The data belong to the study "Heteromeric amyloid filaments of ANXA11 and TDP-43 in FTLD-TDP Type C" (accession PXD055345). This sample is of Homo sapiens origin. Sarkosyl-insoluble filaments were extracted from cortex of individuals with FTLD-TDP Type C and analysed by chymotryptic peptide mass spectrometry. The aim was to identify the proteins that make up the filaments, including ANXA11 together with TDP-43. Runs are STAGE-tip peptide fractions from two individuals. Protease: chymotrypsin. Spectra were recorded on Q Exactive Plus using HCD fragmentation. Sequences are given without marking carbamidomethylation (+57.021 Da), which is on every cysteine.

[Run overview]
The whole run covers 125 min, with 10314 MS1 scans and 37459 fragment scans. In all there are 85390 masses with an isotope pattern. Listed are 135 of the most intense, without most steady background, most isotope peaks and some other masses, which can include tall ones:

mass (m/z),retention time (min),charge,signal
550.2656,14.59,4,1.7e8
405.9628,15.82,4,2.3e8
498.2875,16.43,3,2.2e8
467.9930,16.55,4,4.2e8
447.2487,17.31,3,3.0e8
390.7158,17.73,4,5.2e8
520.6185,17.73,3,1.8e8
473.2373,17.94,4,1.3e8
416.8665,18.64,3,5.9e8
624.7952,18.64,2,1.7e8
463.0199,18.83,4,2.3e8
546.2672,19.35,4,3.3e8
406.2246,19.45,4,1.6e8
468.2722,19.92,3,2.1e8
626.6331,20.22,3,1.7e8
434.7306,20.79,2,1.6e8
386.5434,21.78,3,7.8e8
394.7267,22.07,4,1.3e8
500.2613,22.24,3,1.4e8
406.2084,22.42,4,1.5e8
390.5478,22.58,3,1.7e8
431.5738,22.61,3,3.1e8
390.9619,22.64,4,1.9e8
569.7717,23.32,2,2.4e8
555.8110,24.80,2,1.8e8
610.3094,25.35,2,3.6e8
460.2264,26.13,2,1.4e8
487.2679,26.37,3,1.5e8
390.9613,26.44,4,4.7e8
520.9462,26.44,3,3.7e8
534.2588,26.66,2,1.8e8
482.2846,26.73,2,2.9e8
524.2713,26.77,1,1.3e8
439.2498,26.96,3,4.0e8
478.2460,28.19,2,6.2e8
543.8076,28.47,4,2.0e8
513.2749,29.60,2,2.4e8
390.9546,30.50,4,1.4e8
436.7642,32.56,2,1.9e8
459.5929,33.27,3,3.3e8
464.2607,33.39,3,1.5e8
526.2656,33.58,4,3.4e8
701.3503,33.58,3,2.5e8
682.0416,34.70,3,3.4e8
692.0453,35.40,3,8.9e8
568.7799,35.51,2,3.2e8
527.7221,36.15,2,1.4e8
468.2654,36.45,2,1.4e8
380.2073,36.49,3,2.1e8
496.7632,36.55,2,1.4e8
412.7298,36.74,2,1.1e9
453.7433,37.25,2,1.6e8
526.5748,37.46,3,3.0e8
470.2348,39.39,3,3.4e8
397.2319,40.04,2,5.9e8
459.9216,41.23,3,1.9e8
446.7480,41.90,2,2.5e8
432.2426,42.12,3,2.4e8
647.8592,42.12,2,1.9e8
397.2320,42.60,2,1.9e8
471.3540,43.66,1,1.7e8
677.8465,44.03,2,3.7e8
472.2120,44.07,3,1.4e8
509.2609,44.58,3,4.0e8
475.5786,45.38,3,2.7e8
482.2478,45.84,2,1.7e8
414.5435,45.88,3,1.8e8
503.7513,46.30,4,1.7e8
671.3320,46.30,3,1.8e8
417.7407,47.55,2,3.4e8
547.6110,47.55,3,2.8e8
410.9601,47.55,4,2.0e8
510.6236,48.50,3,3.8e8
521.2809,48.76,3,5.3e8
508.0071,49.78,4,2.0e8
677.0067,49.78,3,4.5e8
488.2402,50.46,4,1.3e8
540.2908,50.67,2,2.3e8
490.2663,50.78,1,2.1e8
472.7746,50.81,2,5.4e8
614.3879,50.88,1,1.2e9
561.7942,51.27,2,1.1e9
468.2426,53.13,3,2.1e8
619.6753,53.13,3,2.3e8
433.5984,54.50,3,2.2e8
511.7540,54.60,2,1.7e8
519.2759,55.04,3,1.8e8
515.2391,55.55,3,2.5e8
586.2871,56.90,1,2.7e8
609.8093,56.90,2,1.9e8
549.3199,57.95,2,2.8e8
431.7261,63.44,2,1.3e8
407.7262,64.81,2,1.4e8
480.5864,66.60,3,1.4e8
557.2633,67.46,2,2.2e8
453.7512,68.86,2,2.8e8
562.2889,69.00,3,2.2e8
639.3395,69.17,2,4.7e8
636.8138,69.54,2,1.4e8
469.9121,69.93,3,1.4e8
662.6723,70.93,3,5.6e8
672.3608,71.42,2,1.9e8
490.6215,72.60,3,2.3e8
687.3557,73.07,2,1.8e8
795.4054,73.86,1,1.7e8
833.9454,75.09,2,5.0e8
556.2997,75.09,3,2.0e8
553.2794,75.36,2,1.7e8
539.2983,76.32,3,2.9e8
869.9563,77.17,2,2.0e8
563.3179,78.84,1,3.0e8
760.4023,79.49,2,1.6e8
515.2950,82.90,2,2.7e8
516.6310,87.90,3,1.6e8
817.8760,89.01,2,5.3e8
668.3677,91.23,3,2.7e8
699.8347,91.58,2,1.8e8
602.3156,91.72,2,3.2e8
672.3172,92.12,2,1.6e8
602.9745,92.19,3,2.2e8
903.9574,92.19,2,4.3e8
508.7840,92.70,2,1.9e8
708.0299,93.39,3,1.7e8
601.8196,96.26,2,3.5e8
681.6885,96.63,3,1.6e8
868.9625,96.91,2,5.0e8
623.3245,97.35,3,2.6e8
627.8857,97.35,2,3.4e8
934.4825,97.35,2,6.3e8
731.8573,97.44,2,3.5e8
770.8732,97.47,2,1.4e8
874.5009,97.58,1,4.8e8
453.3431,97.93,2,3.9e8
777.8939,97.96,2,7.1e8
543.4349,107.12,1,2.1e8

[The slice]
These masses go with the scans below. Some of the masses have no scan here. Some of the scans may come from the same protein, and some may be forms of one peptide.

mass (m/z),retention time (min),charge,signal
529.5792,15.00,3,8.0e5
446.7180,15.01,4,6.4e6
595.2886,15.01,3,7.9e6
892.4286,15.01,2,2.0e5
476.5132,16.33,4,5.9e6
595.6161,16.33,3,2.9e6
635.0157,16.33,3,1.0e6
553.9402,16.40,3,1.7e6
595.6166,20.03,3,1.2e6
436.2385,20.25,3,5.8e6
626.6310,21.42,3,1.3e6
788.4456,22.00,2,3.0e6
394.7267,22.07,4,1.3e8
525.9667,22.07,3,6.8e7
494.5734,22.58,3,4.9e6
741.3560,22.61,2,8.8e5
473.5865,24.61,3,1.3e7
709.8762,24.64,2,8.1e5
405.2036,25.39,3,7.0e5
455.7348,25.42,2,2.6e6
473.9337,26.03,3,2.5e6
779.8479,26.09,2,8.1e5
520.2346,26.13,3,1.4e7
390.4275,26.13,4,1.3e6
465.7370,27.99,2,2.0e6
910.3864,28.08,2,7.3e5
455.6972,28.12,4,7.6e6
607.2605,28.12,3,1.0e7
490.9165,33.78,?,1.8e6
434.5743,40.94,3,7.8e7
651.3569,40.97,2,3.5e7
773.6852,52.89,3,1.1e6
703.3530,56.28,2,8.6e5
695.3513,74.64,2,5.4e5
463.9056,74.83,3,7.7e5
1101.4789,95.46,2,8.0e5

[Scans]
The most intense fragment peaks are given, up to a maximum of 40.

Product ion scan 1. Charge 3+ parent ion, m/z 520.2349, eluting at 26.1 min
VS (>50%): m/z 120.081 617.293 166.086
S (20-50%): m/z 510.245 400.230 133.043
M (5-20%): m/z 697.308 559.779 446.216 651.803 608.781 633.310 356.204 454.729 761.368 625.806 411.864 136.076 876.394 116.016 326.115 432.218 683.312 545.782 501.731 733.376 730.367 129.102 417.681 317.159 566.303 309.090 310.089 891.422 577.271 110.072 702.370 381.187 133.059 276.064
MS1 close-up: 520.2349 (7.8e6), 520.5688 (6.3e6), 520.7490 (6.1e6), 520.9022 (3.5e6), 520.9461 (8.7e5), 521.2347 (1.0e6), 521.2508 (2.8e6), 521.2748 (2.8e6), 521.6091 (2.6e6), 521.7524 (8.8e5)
Candidates, best first:
#1 KRDPCPHQVDCF [secure, 99%]
From: Gap junction alpha-1 protein (GJA1, P17302)
Assignments: 166.086: y1 +F, 326.115: y2 +C, 400.230: b3 +KRD, 891.422: b7, 446.216: b7++, 510.245: b8++ +Q, 559.779: b9++ +V, 617.293: b10++ +D, 697.308: b11++ +C, 501.731: b8-NH3++, 608.781: b10-NH3++, 276.064: internal-DC, 577.271: internal-PHQVD, 110.072: Imm-H, 120.081: Imm-F, 133.043: Imm-C(cam)

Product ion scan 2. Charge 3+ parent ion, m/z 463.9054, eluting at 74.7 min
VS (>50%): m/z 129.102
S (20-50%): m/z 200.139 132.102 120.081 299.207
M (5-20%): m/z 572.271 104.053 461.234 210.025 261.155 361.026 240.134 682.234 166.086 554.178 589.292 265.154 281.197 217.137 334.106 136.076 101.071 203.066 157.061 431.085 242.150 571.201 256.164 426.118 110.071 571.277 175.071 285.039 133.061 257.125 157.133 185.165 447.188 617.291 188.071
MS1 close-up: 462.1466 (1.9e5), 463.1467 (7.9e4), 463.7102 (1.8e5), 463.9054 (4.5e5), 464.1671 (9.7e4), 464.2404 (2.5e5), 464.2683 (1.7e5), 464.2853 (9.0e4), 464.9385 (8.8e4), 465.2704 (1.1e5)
Candidates, best first:
#1 SDMIVAAIQAEKN [secure, 99%]
From: Histone H1.0 (H1-0, P07305)
Assignments: 133.061: y1 +N, 261.155: y2 +K, 461.234: y4 +AE, 589.292: y5 +Q, 203.066: b2 +SD, 334.106: b3 +M, 447.188: b4 +I, 617.291: b6 +VA, 571.277: y5-H2O, 572.271: y5-NH3, 175.071: a2, 242.150: internal-VAA, 256.164: internal-AAI, 101.071: Imm-Q, 104.053: Imm-M

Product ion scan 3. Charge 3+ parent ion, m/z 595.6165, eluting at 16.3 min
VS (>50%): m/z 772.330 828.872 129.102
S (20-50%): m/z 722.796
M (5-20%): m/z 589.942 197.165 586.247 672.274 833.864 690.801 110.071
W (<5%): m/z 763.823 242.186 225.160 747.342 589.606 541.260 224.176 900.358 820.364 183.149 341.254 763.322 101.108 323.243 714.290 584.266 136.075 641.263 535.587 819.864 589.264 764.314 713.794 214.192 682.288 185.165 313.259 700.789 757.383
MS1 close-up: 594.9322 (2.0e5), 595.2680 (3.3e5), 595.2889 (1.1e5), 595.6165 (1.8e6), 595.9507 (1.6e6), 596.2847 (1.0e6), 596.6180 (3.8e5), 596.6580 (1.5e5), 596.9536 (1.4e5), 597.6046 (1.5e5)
Candidates, best first:
#1 KLVTGDRN[Deamidated]NSSCRNY [favoured, 75%]
#2 KLVTGDRNNSSCRN[Deamidated]Y [outside chance, 10%]
From: Gap junction alpha-1 protein (GJA1, P17302)
Assignments for the leading candidate: 900.358: y7, 586.247: y9++ +RN[Deamidated], 672.274: y11++ +GD, 722.796: y12++ +T, 772.330: y13++ +V, 828.872: y14++ +L, 242.186: b2 +KL, 341.254: b3 +V, 713.794: y12-H2O++, 714.290: y12-NH3++, 763.322: y13-H2O++, 763.823: y13-NH3++, 819.864: y14-H2O++, 820.364: y14-NH3++, 224.176: b2-H2O, 225.160: b2-NH3, 323.243: b3-H2O, 101.108: a1, 214.192: a2, 313.259: a3, 589.606: prec-H2O+++, 589.942: prec-NH3+++, 136.075: Imm-Y

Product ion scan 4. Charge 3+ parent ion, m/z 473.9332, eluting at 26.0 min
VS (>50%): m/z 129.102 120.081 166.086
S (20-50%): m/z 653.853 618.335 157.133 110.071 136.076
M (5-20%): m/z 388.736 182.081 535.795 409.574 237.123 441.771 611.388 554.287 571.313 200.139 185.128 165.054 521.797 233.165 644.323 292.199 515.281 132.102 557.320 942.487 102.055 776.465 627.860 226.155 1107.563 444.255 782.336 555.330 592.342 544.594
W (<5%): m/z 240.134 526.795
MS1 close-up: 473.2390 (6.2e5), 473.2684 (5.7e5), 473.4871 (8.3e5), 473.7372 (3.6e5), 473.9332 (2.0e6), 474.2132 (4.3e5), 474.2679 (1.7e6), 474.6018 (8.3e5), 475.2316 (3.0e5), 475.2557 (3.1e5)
Candidates, best first:
#1 LAKSDEPKKSVAF [secure, 99%]
From: Histone H1.0 (H1-0, P07305)
Assignments: 166.086: y1 +F, 237.123: y2 +A, 776.465: y7, 388.736: y7++, 1107.563: y10 +SDE, 554.287: y10++, 618.335: y11++ +K, 653.853: y12++ +A, 185.128: b2 +LA, 515.281: b5 +KSD, 644.323: b6 +E, 592.342: b11++, 627.860: b12++ +A, 444.255: y8-H2O++, 157.133: a2, 200.139: internal-AK, 226.155: internal-PK, 611.388: internal-PKKSVA, 102.055: Imm-E, 120.081: Imm-F

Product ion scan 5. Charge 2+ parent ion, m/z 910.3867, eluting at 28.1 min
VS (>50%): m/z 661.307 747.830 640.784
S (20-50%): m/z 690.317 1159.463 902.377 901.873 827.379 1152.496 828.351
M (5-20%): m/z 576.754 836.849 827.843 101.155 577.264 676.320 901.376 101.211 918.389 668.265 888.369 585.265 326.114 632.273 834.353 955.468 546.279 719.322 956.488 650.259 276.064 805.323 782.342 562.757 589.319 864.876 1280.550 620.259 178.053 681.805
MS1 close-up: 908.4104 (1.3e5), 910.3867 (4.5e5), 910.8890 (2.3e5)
Against scan 1, the neutral mass is about 261.08 Da heavier. Shared peaks include that scan's y2. Moved by the same mass, divided by the ion's charge: scan 1's b3 to 661.307 (b5 here), b7 to 1152.496 (b9 here), b7++ to 576.754 (b9++ here), b8++ to 640.784 (b10++ here), b9++ to 690.317 (b11++ here).
Candidates, best first:
#1 TCKRDPCPHQVDCF [secure, 99%]
From: Gap junction alpha-1 protein (GJA1, P17302)
Assignments: 326.114: y2 +CF, 668.265: y5 +QVD, 805.323: y6 +H, 902.377: y7 +P, 1159.463: y9 +PC, 546.279: b4, 661.307: b5 +D, 918.389: b7 +PC, 1152.496: b9 +PH, 576.754: b9++, 1280.550: b10 +Q, 640.784: b10++, 690.317: b11++ +V, 747.830: b12++ +D, 827.843: b13++ +C, 650.259: y5-H2O, 632.273: b10-NH3++, 681.805: b11-NH3++, 901.376: prec-H2O++, 901.873: prec-NH3++, 276.064: internal-DC, 620.259: internal-PCPHQ, 719.322: internal-PCPHQV, 828.351: b13++ isotope

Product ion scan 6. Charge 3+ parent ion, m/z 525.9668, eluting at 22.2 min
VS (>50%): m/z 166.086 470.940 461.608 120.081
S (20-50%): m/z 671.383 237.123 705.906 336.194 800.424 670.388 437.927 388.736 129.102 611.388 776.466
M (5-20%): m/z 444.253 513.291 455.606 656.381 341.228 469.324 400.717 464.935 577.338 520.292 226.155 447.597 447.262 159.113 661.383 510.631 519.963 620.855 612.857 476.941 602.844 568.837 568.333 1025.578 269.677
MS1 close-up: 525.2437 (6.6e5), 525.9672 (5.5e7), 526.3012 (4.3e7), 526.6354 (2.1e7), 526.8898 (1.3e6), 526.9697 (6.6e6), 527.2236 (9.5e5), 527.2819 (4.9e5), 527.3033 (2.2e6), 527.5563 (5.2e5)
Against scan 4, the neutral mass is about 156.10 Da heavier. Recurring here: that scan's y1, y2, y7 and y7++. Moved by the same mass, divided by the ion's charge: that scan's b2 to 341.228 (b3 here), b5 to 671.383 (b6 here), b6 to 800.424 (b7 here), b11++ to 670.388 (b12++ here), b12++ to 705.906 (b13++ here).
Candidates, best first:
#1 RLAKSDEPKKSVAF [secure, 99%]
From: Histone H1.0 (H1-0, P07305)
Assignments: 166.086: y1 +F, 237.123: y2 +A, 336.194: y3 +V, 776.466: y7, 388.736: y7++, 341.228: b3 +RLA, 469.324: b4 +K, 671.383: b6 +SD, 800.424: b7 +E, 400.717: b7++, 1025.578: b9 +PK, 513.291: b9++, 577.338: b10++ +K, 620.855: b11++ +S, 670.388: b12++ +V, 705.906: b13++ +A, 444.253: y8-H2O++, 269.677: b5-H2O++, 568.333: b10-H2O++, 661.383: b12-H2O++, 519.963: prec-H2O+++, 520.292: prec-NH3+++, 226.155: internal-PK, 611.388: internal-PKKSVA, 120.081: Imm-F, 568.837: b10-H2O++ isotope

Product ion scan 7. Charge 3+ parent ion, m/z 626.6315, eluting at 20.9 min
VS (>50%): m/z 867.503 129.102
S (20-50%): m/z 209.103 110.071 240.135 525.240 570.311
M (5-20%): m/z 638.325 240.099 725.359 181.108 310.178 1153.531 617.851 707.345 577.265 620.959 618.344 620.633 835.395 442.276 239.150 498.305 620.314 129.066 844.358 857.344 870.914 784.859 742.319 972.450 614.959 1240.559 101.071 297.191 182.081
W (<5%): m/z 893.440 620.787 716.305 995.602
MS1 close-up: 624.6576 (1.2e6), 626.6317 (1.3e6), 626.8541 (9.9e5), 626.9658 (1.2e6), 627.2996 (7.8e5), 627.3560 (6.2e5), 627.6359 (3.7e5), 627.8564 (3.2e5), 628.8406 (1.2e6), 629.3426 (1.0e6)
Candidates, best first:
#1 HATSGALSPAKDCGSQKY [secure, 99%]
From: Gap junction alpha-1 protein (GJA1, P17302)
Assignments: 182.081: y1 +Y, 310.178: y2 +K, 742.319: y6, 857.344: y7 +D, 1153.531: y10 +PAK, 577.265: y10++, 1240.559: y11 +S, 620.787: y11++, 835.395: y16++, 870.914: y17++ +A, 209.103: b2 +HA, 525.240: b6, 638.325: b7 +L, 725.359: b8 +S, 893.440: b10 +PA, 784.859: b16++, 620.314: b7-H2O, 707.345: b8-H2O, 181.108: a2, 620.633: prec-H2O+++, 620.959: prec-NH3+++, 129.066: internal-GA, 297.191: internal-PAK, 101.071: Imm-Q, 110.071: Imm-H

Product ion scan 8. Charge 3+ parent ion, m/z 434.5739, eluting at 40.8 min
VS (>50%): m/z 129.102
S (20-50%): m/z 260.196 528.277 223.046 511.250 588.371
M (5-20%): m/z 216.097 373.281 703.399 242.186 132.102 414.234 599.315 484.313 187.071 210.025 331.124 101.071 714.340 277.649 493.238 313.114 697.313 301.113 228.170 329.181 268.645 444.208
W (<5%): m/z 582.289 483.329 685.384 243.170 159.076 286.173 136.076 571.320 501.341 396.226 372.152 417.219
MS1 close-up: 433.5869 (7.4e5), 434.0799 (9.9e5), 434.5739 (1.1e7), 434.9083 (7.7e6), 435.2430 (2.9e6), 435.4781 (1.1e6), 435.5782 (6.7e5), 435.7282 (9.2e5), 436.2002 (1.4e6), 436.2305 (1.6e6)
Candidates, best first:
#1 KVGENADSQIKL [secure, 99%]
From: Histone H1.0 (H1-0, P07305)
Assignments: 132.102: y1 +L, 260.196: y2 +K, 373.281: y3 +I, 501.341: y4 +Q, 588.371: y5 +S, 703.399: y6 +D, 228.170: b2 +KV, 414.234: b4 +GE, 528.277: b5 +N, 599.315: b6 +A, 714.340: b7 +D, 242.186: y2-H2O, 243.170: y2-NH3, 483.329: y4-H2O, 484.313: y4-NH3, 286.173: y5-NH3++, 685.384: y6-H2O, 396.226: b4-H2O, 511.250: b5-NH3, 582.289: b6-NH3, 697.313: b7-NH3, 571.320: a6, 159.076: internal-GE-CO, 187.071: internal-GE, 216.097: internal-SQ, 301.113: internal-GEN, 313.114: internal-DSQ-H2O, 329.181: internal-SQI, 331.124: internal-DSQ, 372.152: internal-GENA, 444.208: internal-DSQI, 101.071: Imm-Q

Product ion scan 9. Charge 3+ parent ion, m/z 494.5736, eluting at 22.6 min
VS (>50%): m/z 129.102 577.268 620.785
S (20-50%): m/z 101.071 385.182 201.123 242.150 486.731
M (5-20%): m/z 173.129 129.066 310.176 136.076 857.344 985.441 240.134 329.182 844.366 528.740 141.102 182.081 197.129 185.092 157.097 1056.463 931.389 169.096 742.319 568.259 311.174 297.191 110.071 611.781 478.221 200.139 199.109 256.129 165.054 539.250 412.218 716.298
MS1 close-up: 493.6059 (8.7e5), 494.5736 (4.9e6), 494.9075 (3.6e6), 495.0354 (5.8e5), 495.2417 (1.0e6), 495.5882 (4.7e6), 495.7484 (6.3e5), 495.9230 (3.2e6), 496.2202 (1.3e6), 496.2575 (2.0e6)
Relative to scan 7, the neutral mass is about 396.17 Da lighter. Recurring here: scan 7's y1, y2, y6, y7, y10++ and y11++. Moved by the same mass: scan 7's b6 to 129.066 (b2 here), b7 to 242.150 (b3 here), b8 to 329.182 (b4 here).
Candidates, best first:
#1 GALSPAKDCGSQKY [secure, 99%]
From: Gap junction alpha-1 protein (GJA1, P17302)
Assignments: 182.081: y1 +Y, 310.176: y2 +K, 742.319: y6, 857.344: y7 +D, 985.441: y8 +K, 528.740: y9++ +A, 577.268: y10++ +P, 620.785: y11++ +S, 129.066: b2 +GA, 242.150: b3 +L, 329.182: b4 +S, 568.259: y10-H2O++, 611.781: y11-H2O++, 311.174: b4-H2O, 101.071: a2, 141.102: internal-PA-CO, 157.097: internal-SP-CO, 169.096: internal-PA, 173.129: internal-LS-CO, 185.092: internal-SP, 200.139: internal-AK, 201.123: internal-LS, 256.129: internal-SPA, 297.191: internal-PAK, 412.218: internal-PAKD, 136.076: Imm-Y

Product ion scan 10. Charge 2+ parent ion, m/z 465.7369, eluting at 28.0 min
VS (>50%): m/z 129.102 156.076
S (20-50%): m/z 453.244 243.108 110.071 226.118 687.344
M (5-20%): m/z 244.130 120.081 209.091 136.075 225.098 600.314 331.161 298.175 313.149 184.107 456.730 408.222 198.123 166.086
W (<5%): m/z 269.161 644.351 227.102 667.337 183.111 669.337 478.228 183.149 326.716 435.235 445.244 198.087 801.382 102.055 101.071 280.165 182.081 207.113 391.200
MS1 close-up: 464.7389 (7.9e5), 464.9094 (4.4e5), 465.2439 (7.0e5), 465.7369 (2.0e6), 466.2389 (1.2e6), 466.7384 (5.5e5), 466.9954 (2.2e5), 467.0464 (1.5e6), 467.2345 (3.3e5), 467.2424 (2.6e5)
Candidates, best first:
#1 DKSFPISH [secure, 99%]
From: Gap junction alpha-1 protein (GJA1, P17302)
Assignments: 156.076: y1 +H, 243.108: y2 +S, 453.244: y4 +PI, 600.314: y5 +F, 687.344: y6 +S, 408.222: y7++ +K, 244.130: b2 +DK, 331.161: b3 +S, 478.228: b4 +F, 225.098: y2-H2O, 435.235: y4-H2O, 669.337: y6-H2O, 226.118: b2-H2O, 227.102: b2-NH3, 313.149: b3-H2O, 456.730: prec-H2O++, 280.165: internal-PIS-H2O, 298.175: internal-PIS, 445.244: internal-SFPI, 110.071: Imm-H, 120.081: Imm-F

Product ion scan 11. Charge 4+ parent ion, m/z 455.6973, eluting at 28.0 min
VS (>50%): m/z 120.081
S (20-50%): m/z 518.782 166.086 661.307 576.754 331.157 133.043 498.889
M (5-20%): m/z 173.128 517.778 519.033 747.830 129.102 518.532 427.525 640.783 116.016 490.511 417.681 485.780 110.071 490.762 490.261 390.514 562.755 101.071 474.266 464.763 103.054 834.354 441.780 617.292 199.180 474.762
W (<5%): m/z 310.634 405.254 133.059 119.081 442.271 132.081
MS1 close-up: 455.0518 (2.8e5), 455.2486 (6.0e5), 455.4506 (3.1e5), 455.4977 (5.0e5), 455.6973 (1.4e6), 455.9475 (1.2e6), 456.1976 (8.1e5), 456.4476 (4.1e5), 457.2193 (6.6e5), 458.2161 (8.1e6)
Same neutral mass as scan 5, at another charge and at about the same time. Shared peaks include that scan's b5, b9++, b10++ and b12++.
Candidates, best first:
#1 TCKRDPCPHQVDCF [probable, 90%]
From: Gap junction alpha-1 protein (GJA1, P17302)
Assignments: 166.086: y1 +F, 661.307: b5, 331.157: b5++, 576.754: b9++, 640.783: b10++ +Q, 427.525: b10+++, 747.830: b12++ +VD, 498.889: b12+++, 101.071: Imm-Q, 110.071: Imm-H, 120.081: Imm-F, 133.043: Imm-C(cam)

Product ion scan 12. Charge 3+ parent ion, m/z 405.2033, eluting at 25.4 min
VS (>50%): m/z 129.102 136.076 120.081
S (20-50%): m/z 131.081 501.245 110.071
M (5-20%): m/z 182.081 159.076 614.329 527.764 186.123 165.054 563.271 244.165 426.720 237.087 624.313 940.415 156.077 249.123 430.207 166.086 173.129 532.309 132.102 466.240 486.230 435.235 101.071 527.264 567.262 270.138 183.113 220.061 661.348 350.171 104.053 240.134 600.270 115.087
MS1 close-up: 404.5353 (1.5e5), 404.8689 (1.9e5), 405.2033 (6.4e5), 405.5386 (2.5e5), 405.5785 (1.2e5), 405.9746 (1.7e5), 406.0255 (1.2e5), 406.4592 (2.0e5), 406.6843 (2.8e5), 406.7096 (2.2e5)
Candidates, best first:
#1 AGKGDGNIRYY [secure, 99%]
From: Coronin-2B (CORO2B, Q9UQ03)
Assignments: 182.081: y1 +Y, 501.245: y3 +RY, 614.329: y4 +I, 486.230: b6, 600.270: b7 +N, 435.235: b9++ +IR, 940.415: y8-NH3, 563.271: y10-NH3++, 240.134: b3-NH3, 120.081: b3-H2O++, 426.720: b9-NH3++, 101.071: a2, 136.076: Imm-Y

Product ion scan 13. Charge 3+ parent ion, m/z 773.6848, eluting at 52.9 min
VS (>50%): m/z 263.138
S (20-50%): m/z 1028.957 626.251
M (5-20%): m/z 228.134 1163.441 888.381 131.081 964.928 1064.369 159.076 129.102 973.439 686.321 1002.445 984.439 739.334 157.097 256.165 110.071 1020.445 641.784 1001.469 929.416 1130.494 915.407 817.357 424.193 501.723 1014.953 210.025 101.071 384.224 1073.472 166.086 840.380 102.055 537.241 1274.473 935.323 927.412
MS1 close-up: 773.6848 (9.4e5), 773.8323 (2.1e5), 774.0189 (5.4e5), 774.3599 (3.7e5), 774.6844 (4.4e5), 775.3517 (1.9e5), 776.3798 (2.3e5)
Candidates, best first:
#1 SAEQNRMGQAGSTISN[Deamidated]SHAQPF [probable, 90%]
From: Gap junction alpha-1 protein (GJA1, P17302)
Assignments: 166.086: y1 +F, 263.138: y2 +P, 888.381: y8, 1001.469: y9 +I, 159.076: b2 +SA, 686.321: b6, 817.357: b7 +M, 1002.445: b9 +GQ, 501.723: b9++, 1073.472: b10 +A, 537.241: b10++, 1130.494: b11 +G, 929.416: b18++, 964.928: b19++ +A, 1028.957: b20++ +Q, 984.439: b9-H2O, 1020.445: b20-NH3++, 131.081: a2, 424.193: internal-SHAQ, 101.071: Imm-Q, 102.055: Imm-E, 110.071: Imm-H

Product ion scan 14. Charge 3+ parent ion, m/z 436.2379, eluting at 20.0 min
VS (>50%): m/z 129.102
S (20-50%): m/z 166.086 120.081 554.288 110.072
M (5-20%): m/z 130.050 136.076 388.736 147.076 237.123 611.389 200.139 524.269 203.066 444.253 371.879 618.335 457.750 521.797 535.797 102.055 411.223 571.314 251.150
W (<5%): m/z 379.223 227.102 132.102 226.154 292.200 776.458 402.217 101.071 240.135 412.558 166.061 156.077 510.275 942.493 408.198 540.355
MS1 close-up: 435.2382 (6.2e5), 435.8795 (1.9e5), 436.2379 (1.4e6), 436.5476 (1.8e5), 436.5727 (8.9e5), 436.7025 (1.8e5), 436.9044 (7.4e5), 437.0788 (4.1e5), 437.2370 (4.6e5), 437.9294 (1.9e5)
Relative to scan 4, this peptide measures about 113.09 Da lighter. Recurring here: scan 4's y1, y2, y7++, y10++ and y11++. Shifted by that mass, divided by the ion's charge: that scan's b11++ to 535.797 (b10++ here), b12++ to 571.314 (b11++ here).
Candidates, best first:
#1 AKSDEPKKSVAF [probable, 90%]
From: Histone H1.0 (H1-0, P07305)
Assignments: 166.086: y1 +F, 237.123: y2 +A, 388.736: y7++, 554.288: y10++ +SDE, 618.335: y11++ +K, 412.558: y11+++, 200.139: b2 +AK, 535.797: b10++, 571.314: b11++ +A, 444.253: y8-H2O++, 611.389: internal-PKKSVA, 102.055: Imm-E, 120.081: Imm-F

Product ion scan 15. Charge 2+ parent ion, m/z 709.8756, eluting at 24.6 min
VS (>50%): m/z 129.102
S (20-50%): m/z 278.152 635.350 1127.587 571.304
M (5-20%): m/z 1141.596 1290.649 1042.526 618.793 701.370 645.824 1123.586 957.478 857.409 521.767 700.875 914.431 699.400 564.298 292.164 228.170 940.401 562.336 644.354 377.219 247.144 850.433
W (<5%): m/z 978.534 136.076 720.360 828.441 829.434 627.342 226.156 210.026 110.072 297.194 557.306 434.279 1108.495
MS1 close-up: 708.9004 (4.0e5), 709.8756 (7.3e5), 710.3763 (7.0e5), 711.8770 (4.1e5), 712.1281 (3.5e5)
Candidates, best first:
#1 KYGIEEHGKVKM [secure, 99%]
From: Gap junction alpha-1 protein (GJA1, P17302)
Assignments: 278.152: y2 +KM, 377.219: y3 +V, 562.336: y5 +GK, 699.400: y6 +H, 828.441: y7 +E, 957.478: y8 +E, 1127.587: y10 +GI, 564.298: y10++, 1290.649: y11 +Y, 645.824: y11++, 292.164: b2 +KY, 720.360: b6, 857.409: b7 +H, 914.431: b8 +G, 1042.526: b9 +K, 521.767: b9++, 1141.596: b10 +V, 571.304: b10++, 635.350: b11++ +K, 1123.586: b10-H2O, 700.875: prec-H2O++, 701.370: prec-NH3++, 228.170: internal-KV, 110.072: Imm-H, 136.076: Imm-Y

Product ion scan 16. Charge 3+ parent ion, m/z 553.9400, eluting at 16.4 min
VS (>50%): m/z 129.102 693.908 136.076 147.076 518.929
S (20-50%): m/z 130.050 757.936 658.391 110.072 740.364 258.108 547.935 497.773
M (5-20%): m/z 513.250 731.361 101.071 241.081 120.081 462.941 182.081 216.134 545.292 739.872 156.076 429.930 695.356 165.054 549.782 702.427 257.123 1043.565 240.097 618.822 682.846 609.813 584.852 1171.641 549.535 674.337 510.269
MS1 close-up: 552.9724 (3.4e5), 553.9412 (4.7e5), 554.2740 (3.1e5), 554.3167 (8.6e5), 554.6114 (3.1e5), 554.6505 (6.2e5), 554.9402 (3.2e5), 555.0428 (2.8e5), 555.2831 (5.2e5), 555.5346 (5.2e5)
Candidates, best first:
#1 ESSTRLKPHEAQNY [probable, 90%]
From: Transmembrane protein 163 (TMEM163, Q8TC26)
Assignments: 182.081: y1 +Y, 618.822: b11++, 682.846: b12++ +Q, 739.872: b13++ +N, 510.269: b9-NH3++, 609.813: b11-H2O++, 731.361: b13-NH3++, 547.935: prec-H2O+++, 101.071: Imm-Q, 110.072: Imm-H, 136.076: Imm-Y

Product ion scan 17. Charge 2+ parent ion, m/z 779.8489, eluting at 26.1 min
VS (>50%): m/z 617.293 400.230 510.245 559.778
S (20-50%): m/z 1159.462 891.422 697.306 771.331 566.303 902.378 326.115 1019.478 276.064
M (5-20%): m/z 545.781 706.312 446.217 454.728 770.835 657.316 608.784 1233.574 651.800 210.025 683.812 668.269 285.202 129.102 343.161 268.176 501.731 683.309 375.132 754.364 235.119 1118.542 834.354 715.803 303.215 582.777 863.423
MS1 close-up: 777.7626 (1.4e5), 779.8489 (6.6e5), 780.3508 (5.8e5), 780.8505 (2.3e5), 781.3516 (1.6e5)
The same neutral mass as scan 1, at another charge and at about the same time. The peaks in common include that scan's b3, b7, b7++, b8++, b9++, b10++, b11++ and y2.
Candidates, best first:
#1 KRDPCPHQVDCF [secure, 99%]
From: Gap junction alpha-1 protein (GJA1, P17302)
Assignments: 326.115: y2 +CF, 668.269: y5 +QVD, 902.378: y7 +PH, 1159.462: y9 +PC, 715.803: y11++ +RD, 285.202: b2 +KR, 400.230: b3 +D, 657.316: b5 +PC, 754.364: b6 +P, 891.422: b7 +H, 446.217: b7++, 1019.478: b8 +Q, 510.245: b8++, 1118.542: b9 +V, 559.778: b9++, 1233.574: b10 +D, 617.293: b10++, 697.306: b11++ +C, 268.176: b2-NH3, 501.731: b8-NH3++, 608.784: b10-NH3++, 863.423: a7, 770.835: prec-H2O++, 771.331: prec-NH3++, 235.119: internal-PH, 276.064: internal-DC, 343.161: internal-QVD, 375.132: internal-VDC

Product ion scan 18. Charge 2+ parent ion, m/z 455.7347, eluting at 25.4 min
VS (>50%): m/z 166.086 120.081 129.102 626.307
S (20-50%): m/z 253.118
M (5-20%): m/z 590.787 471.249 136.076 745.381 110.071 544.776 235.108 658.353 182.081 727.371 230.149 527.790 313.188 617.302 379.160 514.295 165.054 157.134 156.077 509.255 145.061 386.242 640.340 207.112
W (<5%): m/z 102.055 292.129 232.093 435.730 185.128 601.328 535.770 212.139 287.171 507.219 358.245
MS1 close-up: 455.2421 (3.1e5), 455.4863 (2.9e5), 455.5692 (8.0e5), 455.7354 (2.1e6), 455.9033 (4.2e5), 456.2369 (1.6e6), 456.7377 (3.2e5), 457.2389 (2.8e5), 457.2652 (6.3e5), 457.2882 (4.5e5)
Candidates, best first:
#1 TKGVGASGSF [secure, 99%]
From: Histone H1.0 (H1-0, P07305)
Assignments: 166.086: y1 +F, 253.118: y2 +S, 230.149: b2 +TK, 287.171: b3 +G, 386.242: b4 +V, 514.295: b6 +GA, 601.328: b7 +S, 658.353: b8 +G, 745.381: b9 +S, 235.108: y2-H2O, 292.129: y3-H2O, 379.160: y4-H2O, 507.219: y6-H2O, 212.139: b2-H2O, 640.340: b8-H2O, 727.371: b9-H2O, 358.245: a4, 145.061: internal-SG, 232.093: internal-SGS, 120.081: Imm-F

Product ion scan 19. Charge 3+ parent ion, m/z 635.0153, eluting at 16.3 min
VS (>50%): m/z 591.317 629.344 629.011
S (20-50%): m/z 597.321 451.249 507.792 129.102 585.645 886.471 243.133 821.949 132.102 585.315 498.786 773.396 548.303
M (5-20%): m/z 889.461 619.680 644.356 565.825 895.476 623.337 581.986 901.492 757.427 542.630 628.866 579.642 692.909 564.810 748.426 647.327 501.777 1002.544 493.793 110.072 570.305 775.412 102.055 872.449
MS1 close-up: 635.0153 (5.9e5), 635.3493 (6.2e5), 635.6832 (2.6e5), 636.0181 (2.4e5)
Candidates, best first:
#1 VMRKEEKLNKKEEEL [secure, 99%]
From: Gap junction alpha-1 protein (GJA1, P17302)
Assignments: 132.102: y1 +L, 647.327: y5, 775.412: y6 +K, 889.461: y7 +N, 1002.544: y8 +L, 501.777: y8++, 565.825: y9++ +K, 644.356: b5, 773.396: b6 +E, 901.492: b7 +K, 451.249: b7++, 507.792: b8++ +L, 564.810: b9++ +N, 628.866: b10++ +K, 692.909: b11++ +K, 757.427: b12++ +E, 821.949: b13++ +E, 886.471: b14++ +E, 243.133: y2-H2O, 498.786: b8-H2O++, 748.426: b12-H2O++, 629.011: prec-H2O+++, 629.344: prec-NH3+++, 102.055: Imm-E

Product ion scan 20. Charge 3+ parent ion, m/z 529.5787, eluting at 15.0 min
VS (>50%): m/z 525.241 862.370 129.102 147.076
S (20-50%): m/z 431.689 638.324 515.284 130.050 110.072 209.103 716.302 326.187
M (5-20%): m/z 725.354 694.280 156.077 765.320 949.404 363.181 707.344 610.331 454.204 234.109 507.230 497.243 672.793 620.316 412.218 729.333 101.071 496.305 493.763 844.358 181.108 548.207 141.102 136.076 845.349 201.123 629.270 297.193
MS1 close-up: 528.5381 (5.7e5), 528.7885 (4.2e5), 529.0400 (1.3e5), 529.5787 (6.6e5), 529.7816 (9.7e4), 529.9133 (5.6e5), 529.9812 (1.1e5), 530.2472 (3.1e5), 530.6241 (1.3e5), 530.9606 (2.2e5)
Compared with scan 7, this peptide measures about 291.16 Da lighter. Recurring here: scan 7's b2, b6, b7 and b8. Moved by the same mass, divided by the ion's charge: scan 7's y10 to 862.370 (y8 here), y10++ to 431.689 (y8++ here), y11 to 949.404 (y9 here).
Candidates, best first:
#1 HATSGALSPAKDCGSQ [secure, 99%]
From: Gap junction alpha-1 protein (GJA1, P17302)
Assignments: 147.076: y1 +Q, 234.109: y2 +S, 694.280: y6, 765.320: y7 +A, 862.370: y8 +P, 431.689: y8++, 949.404: y9 +S, 209.103: b2 +HA, 454.204: b5 +TSG, 525.241: b6 +A, 638.324: b7 +L, 725.354: b8 +S, 363.181: b8++, 130.050: y1-NH3, 844.358: y8-H2O, 845.349: y8-NH3, 507.230: b6-H2O, 620.316: b7-H2O, 707.344: b8-H2O, 181.108: a2, 497.243: a6, 610.331: a7, 201.123: internal-LS, 297.193: internal-PAK, 412.218: internal-PAKD, 629.270: internal-PAKDCG, 101.071: Imm-Q, 110.072: Imm-H

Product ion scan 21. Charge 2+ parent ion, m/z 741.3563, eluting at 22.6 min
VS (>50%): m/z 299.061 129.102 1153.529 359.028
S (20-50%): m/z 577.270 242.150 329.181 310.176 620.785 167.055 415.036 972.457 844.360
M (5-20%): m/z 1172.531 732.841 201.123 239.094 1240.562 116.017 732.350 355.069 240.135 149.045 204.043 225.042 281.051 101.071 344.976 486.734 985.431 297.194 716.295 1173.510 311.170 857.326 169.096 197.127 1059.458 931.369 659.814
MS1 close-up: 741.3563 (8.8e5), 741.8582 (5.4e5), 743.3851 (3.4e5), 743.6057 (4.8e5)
Same neutral mass as scan 9, in a different charge state and at about the same time. The peaks in common include scan 9's b3, b4, y2, y8, y10++ and y11++.
Candidates, best first:
#1 GALSPAKDCGSQKY [probable, 90%]
From: Gap junction alpha-1 protein (GJA1, P17302)
Assignments: 310.176: y2 +KY, 985.431: y8, 1153.529: y10 +PA, 577.270: y10++, 1240.562: y11 +S, 620.785: y11++, 242.150: b3 +GAL, 329.181: b4 +S, 1172.531: b12, 311.170: b4-H2O, 101.071: a2, 732.350: prec-H2O++, 732.841: prec-NH3++, 297.194: internal-PAK

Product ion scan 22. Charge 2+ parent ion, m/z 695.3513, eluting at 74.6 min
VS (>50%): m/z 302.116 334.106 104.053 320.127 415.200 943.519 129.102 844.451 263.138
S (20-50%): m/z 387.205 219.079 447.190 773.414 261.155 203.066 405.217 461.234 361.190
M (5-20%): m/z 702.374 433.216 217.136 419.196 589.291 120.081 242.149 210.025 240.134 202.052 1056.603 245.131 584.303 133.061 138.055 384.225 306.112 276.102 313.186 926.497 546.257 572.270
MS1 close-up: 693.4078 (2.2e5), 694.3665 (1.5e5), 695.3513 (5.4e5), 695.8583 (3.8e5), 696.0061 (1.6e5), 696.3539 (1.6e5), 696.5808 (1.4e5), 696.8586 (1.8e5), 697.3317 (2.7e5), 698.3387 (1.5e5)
The same neutral mass as scan 2, at another charge and at about the same time. The peaks in common include that scan's b2, b3, b4, y1, y2, y4 and y5.
Candidates, best first:
#1 SDMIVAAIQAEKN [probable, 90%]
From: Histone H1.0 (H1-0, P07305)
Assignments: 133.061: y1 +N, 261.155: y2 +K, 461.234: y4 +AE, 589.291: y5 +Q, 702.374: y6 +I, 773.414: y7 +A, 844.451: y8 +A, 943.519: y9 +V, 1056.603: y10 +I, 203.066: b2 +SD, 334.106: b3 +M, 447.190: b4 +I, 546.257: b5 +V, 572.270: y5-NH3, 926.497: y9-NH3, 306.112: a3, 419.196: a4, 217.136: internal-MI-CO, 242.149: internal-IQ, 245.131: internal-MI, 313.186: internal-AIQ, 384.225: internal-AAIQ, 104.053: Imm-M

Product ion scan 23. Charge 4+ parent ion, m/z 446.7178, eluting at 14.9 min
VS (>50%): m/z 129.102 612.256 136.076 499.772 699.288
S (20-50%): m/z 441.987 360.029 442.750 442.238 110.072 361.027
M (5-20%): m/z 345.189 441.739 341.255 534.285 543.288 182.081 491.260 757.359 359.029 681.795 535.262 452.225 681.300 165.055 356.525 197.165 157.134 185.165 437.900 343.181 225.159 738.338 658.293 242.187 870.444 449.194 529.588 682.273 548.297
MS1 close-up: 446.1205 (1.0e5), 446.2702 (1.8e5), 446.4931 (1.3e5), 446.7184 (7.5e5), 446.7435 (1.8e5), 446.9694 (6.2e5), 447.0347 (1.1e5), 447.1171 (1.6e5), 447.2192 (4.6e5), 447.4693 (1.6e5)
Candidates, best first:
#1 KLVTGDRNNSSCRNY [secure, 99%]
From: Gap junction alpha-1 protein (GJA1, P17302)
Assignments: 182.081: y1 +Y, 452.225: y3 +RN, 612.256: y4 +C, 699.288: y5 +S, 242.187: b2 +KL, 341.255: b3 +V, 442.750: b8++, 499.772: b9++ +N, 543.288: b10++ +S, 225.159: b2-NH3, 491.260: b9-NH3++, 534.285: b10-H2O++, 136.076: Imm-Y

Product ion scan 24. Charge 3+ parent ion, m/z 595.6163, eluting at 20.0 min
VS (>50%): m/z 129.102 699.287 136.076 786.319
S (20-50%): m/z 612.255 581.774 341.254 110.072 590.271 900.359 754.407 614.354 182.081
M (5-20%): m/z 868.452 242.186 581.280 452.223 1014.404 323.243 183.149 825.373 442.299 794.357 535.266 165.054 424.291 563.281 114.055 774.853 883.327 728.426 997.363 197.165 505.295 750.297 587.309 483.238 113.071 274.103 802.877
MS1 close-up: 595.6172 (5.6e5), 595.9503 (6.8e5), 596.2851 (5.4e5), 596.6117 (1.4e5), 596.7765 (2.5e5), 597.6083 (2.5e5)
Compared with scan 23, the neutral mass is about 0.98 Da heavier. Shared peaks include scan 23's b2, b3, y1, y3, y4 and y5.
Candidates, best first:
#1 KLVTGDR[Deamidated]NNSSCRNY [probable, 90%]
From: Gap junction alpha-1 protein (GJA1, P17302)
Assignments: 182.081: y1 +Y, 452.223: y3 +RN, 612.255: y4 +C, 699.287: y5 +S, 786.319: y6 +S, 900.359: y7 +N, 1014.404: y8 +N, 242.186: b2 +KL, 341.254: b3 +V, 442.299: b4 +T, 614.354: b6 +GD, 883.327: y7-NH3, 323.243: b3-H2O, 424.291: b4-H2O, 754.407: b7-NH3, 868.452: b8-NH3, 535.266: b10-NH3++, 274.103: internal-TGD, 136.076: Imm-Y

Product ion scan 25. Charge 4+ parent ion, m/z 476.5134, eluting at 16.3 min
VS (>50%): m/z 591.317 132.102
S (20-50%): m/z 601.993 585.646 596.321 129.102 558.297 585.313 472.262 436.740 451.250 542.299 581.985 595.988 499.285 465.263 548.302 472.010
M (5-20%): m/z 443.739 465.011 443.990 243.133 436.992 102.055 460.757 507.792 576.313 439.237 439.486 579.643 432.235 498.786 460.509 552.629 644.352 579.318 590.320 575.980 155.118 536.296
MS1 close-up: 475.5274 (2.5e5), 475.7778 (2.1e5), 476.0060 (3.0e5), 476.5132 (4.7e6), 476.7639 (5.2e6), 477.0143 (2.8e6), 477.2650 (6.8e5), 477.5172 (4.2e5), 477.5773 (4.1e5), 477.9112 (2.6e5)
Same neutral mass as scan 19, at another charge and at about the same time. Recurring here: scan 19's b5, b7++, b8++ and y1.
Candidates, best first:
#1 VMRKEEKLNKKEEEL [probable, 90%]
From: Gap junction alpha-1 protein (GJA1, P17302)
Assignments: 132.102: y1 +L, 601.993: y14+++, 644.352: b5, 451.250: b7++ +EK, 507.792: b8++ +L, 548.302: b13+++, 591.317: b14+++ +E, 243.133: y2-H2O, 498.786: b8-H2O++, 472.010: prec-H2O++++, 472.262: prec-NH3++++, 102.055: Imm-E

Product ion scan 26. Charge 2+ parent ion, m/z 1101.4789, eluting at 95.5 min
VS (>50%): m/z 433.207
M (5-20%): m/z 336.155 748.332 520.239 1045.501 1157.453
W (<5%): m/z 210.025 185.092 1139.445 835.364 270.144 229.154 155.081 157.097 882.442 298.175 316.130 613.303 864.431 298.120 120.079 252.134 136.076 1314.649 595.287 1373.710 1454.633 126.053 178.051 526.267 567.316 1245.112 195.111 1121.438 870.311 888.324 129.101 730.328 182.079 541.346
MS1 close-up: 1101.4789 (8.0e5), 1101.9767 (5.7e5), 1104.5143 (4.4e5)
Candidates, best first:
#1 AYFN[Deamidated]GCSSPTAPLSPMSPPGY [favoured, 80%]
From: Gap junction alpha-1 protein (GJA1, P17302), if the peptide is right
Assignments: 182.079: y1 +Y, 336.155: y3 +PG, 433.207: y4 +P, 520.239: y5 +S, 748.332: y7 +PM, 835.364: y8 +S, 1045.501: y10 +PL, 1314.649: y13 +PTA, 888.324: b8, 1157.453: b11 +PTA, 1454.633: b14 +PLS, 730.328: y7-H2O, 870.311: b8-H2O, 1139.445: b11-H2O, 155.081: internal-PG, 157.097: internal-SP-CO, 185.092: internal-SP, 195.111: internal-PP, 252.134: internal-PPG, 270.144: internal-PTA, 298.120: internal-SPM-H2O, 298.175: internal-PLS, 316.130: internal-SPM, 526.267: internal-PLSPM, 567.316: internal-PTAPLS, 613.303: internal-PLSPMS, 120.079: Imm-F, 136.076: Imm-Y

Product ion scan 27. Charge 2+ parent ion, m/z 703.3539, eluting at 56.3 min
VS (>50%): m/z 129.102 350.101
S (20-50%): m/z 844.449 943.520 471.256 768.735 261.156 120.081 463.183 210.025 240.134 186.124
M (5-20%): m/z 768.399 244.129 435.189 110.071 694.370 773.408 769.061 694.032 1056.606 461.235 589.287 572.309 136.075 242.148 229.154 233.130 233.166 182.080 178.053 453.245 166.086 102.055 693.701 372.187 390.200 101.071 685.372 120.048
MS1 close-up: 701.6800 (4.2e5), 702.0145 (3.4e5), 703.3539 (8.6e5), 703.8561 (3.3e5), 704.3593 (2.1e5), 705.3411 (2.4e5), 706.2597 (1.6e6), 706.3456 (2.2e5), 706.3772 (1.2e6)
Relative to scan 2, this peptide measures about 16.00 Da heavier. The peaks in common include scan 2's y2, y4 and y5. Shifted by that mass: that scan's b3 to 350.101, b4 to 463.183.
Candidates, best first:
#1 SDM[Oxidation]IVAAIQAEKN [secure, 99%]
From: Histone H1.0 (H1-0, P07305)
Assignments: 261.156: y2 +KN, 390.200: y3 +E, 461.235: y4 +A, 589.287: y5 +Q, 773.408: y7 +AI, 844.449: y8 +A, 943.520: y9 +V, 1056.606: y10 +I, 350.101: b3 +SDM[Oxidation], 463.183: b4 +I, 244.129: y2-NH3, 372.187: y3-H2O, 435.189: a4, 242.148: internal-VAA, 101.071: Imm-Q, 102.055: Imm-E

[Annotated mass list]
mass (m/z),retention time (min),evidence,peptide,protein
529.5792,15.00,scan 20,HATSGALSPAKDCGSQ,GJA1
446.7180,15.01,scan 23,KLVTGDRNNSSCRNY,GJA1
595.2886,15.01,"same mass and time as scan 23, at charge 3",KLVTGDRNNSSCRNY,GJA1
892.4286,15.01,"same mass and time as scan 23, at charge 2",KLVTGDRNNSSCRNY,GJA1
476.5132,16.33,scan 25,VMRKEEKLNKKEEEL,GJA1
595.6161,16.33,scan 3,KLVTGDRN[Deamidated]NSSCRNY (site uncertain),GJA1
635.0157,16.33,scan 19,VMRKEEKLNKKEEEL,GJA1
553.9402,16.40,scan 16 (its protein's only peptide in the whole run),ESSTRLKPHEAQNY,TMEM163 (rests on one peptide)
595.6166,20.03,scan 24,KLVTGDR[Deamidated]NNSSCRNY,GJA1
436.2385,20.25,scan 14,AKSDEPKKSVAF,H1-0
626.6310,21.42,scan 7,HATSGALSPAKDCGSQKY,GJA1
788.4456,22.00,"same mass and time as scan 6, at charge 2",RLAKSDEPKKSVAF,H1-0
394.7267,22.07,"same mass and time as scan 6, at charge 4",RLAKSDEPKKSVAF,H1-0
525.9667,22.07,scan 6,RLAKSDEPKKSVAF,H1-0
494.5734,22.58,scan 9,GALSPAKDCGSQKY,GJA1
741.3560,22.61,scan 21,GALSPAKDCGSQKY,GJA1
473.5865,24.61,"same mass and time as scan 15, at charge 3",KYGIEEHGKVKM,GJA1
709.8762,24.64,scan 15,KYGIEEHGKVKM,GJA1
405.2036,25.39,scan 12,AGKGDGNIRYY,CORO2B
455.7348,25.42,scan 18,TKGVGASGSF,H1-0
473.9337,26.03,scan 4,LAKSDEPKKSVAF,H1-0
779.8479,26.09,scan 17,KRDPCPHQVDCF,GJA1
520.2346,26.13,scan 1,KRDPCPHQVDCF,GJA1
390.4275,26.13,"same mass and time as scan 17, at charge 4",KRDPCPHQVDCF,GJA1
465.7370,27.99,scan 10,DKSFPISH,GJA1
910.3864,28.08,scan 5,TCKRDPCPHQVDCF,GJA1
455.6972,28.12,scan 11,TCKRDPCPHQVDCF,GJA1
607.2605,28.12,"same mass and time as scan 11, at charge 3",TCKRDPCPHQVDCF,GJA1
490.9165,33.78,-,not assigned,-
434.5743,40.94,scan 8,KVGENADSQIKL,H1-0
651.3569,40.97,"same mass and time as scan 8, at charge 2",KVGENADSQIKL,H1-0
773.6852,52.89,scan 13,SAEQNRMGQAGSTISN[Deamidated]SHAQPF,GJA1
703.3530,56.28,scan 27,SDM[Oxidation]IVAAIQAEKN,H1-0
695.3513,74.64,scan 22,SDMIVAAIQAEKN,H1-0
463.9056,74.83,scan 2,SDMIVAAIQAEKN,H1-0
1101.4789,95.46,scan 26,AYFN[Deamidated]GCSSPTAPLSPMSPPGY (uncertain),"GJA1, if the peptide is right"

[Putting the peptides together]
- Scans 1, 3, 5, 7, 9, 10, 11, 13, 15, 17, 19, 20, 21, 23, 24 and 25: 10 peptides of Gap junction alpha-1 protein (GJA1, P17302). These scans cover residues 67-74, 99-113, 136-147, 186-199, 248-265, 287-301 and 314-335 of its 382 residues. Scan 26 may belong here too.
- Scans 2, 4, 6, 8, 14, 18, 22 and 27: 6 peptides of Histone H1.0 (H1-0, P07305). These scans cover residues 29-41, 59-70 and 84-107 of its 194 residues.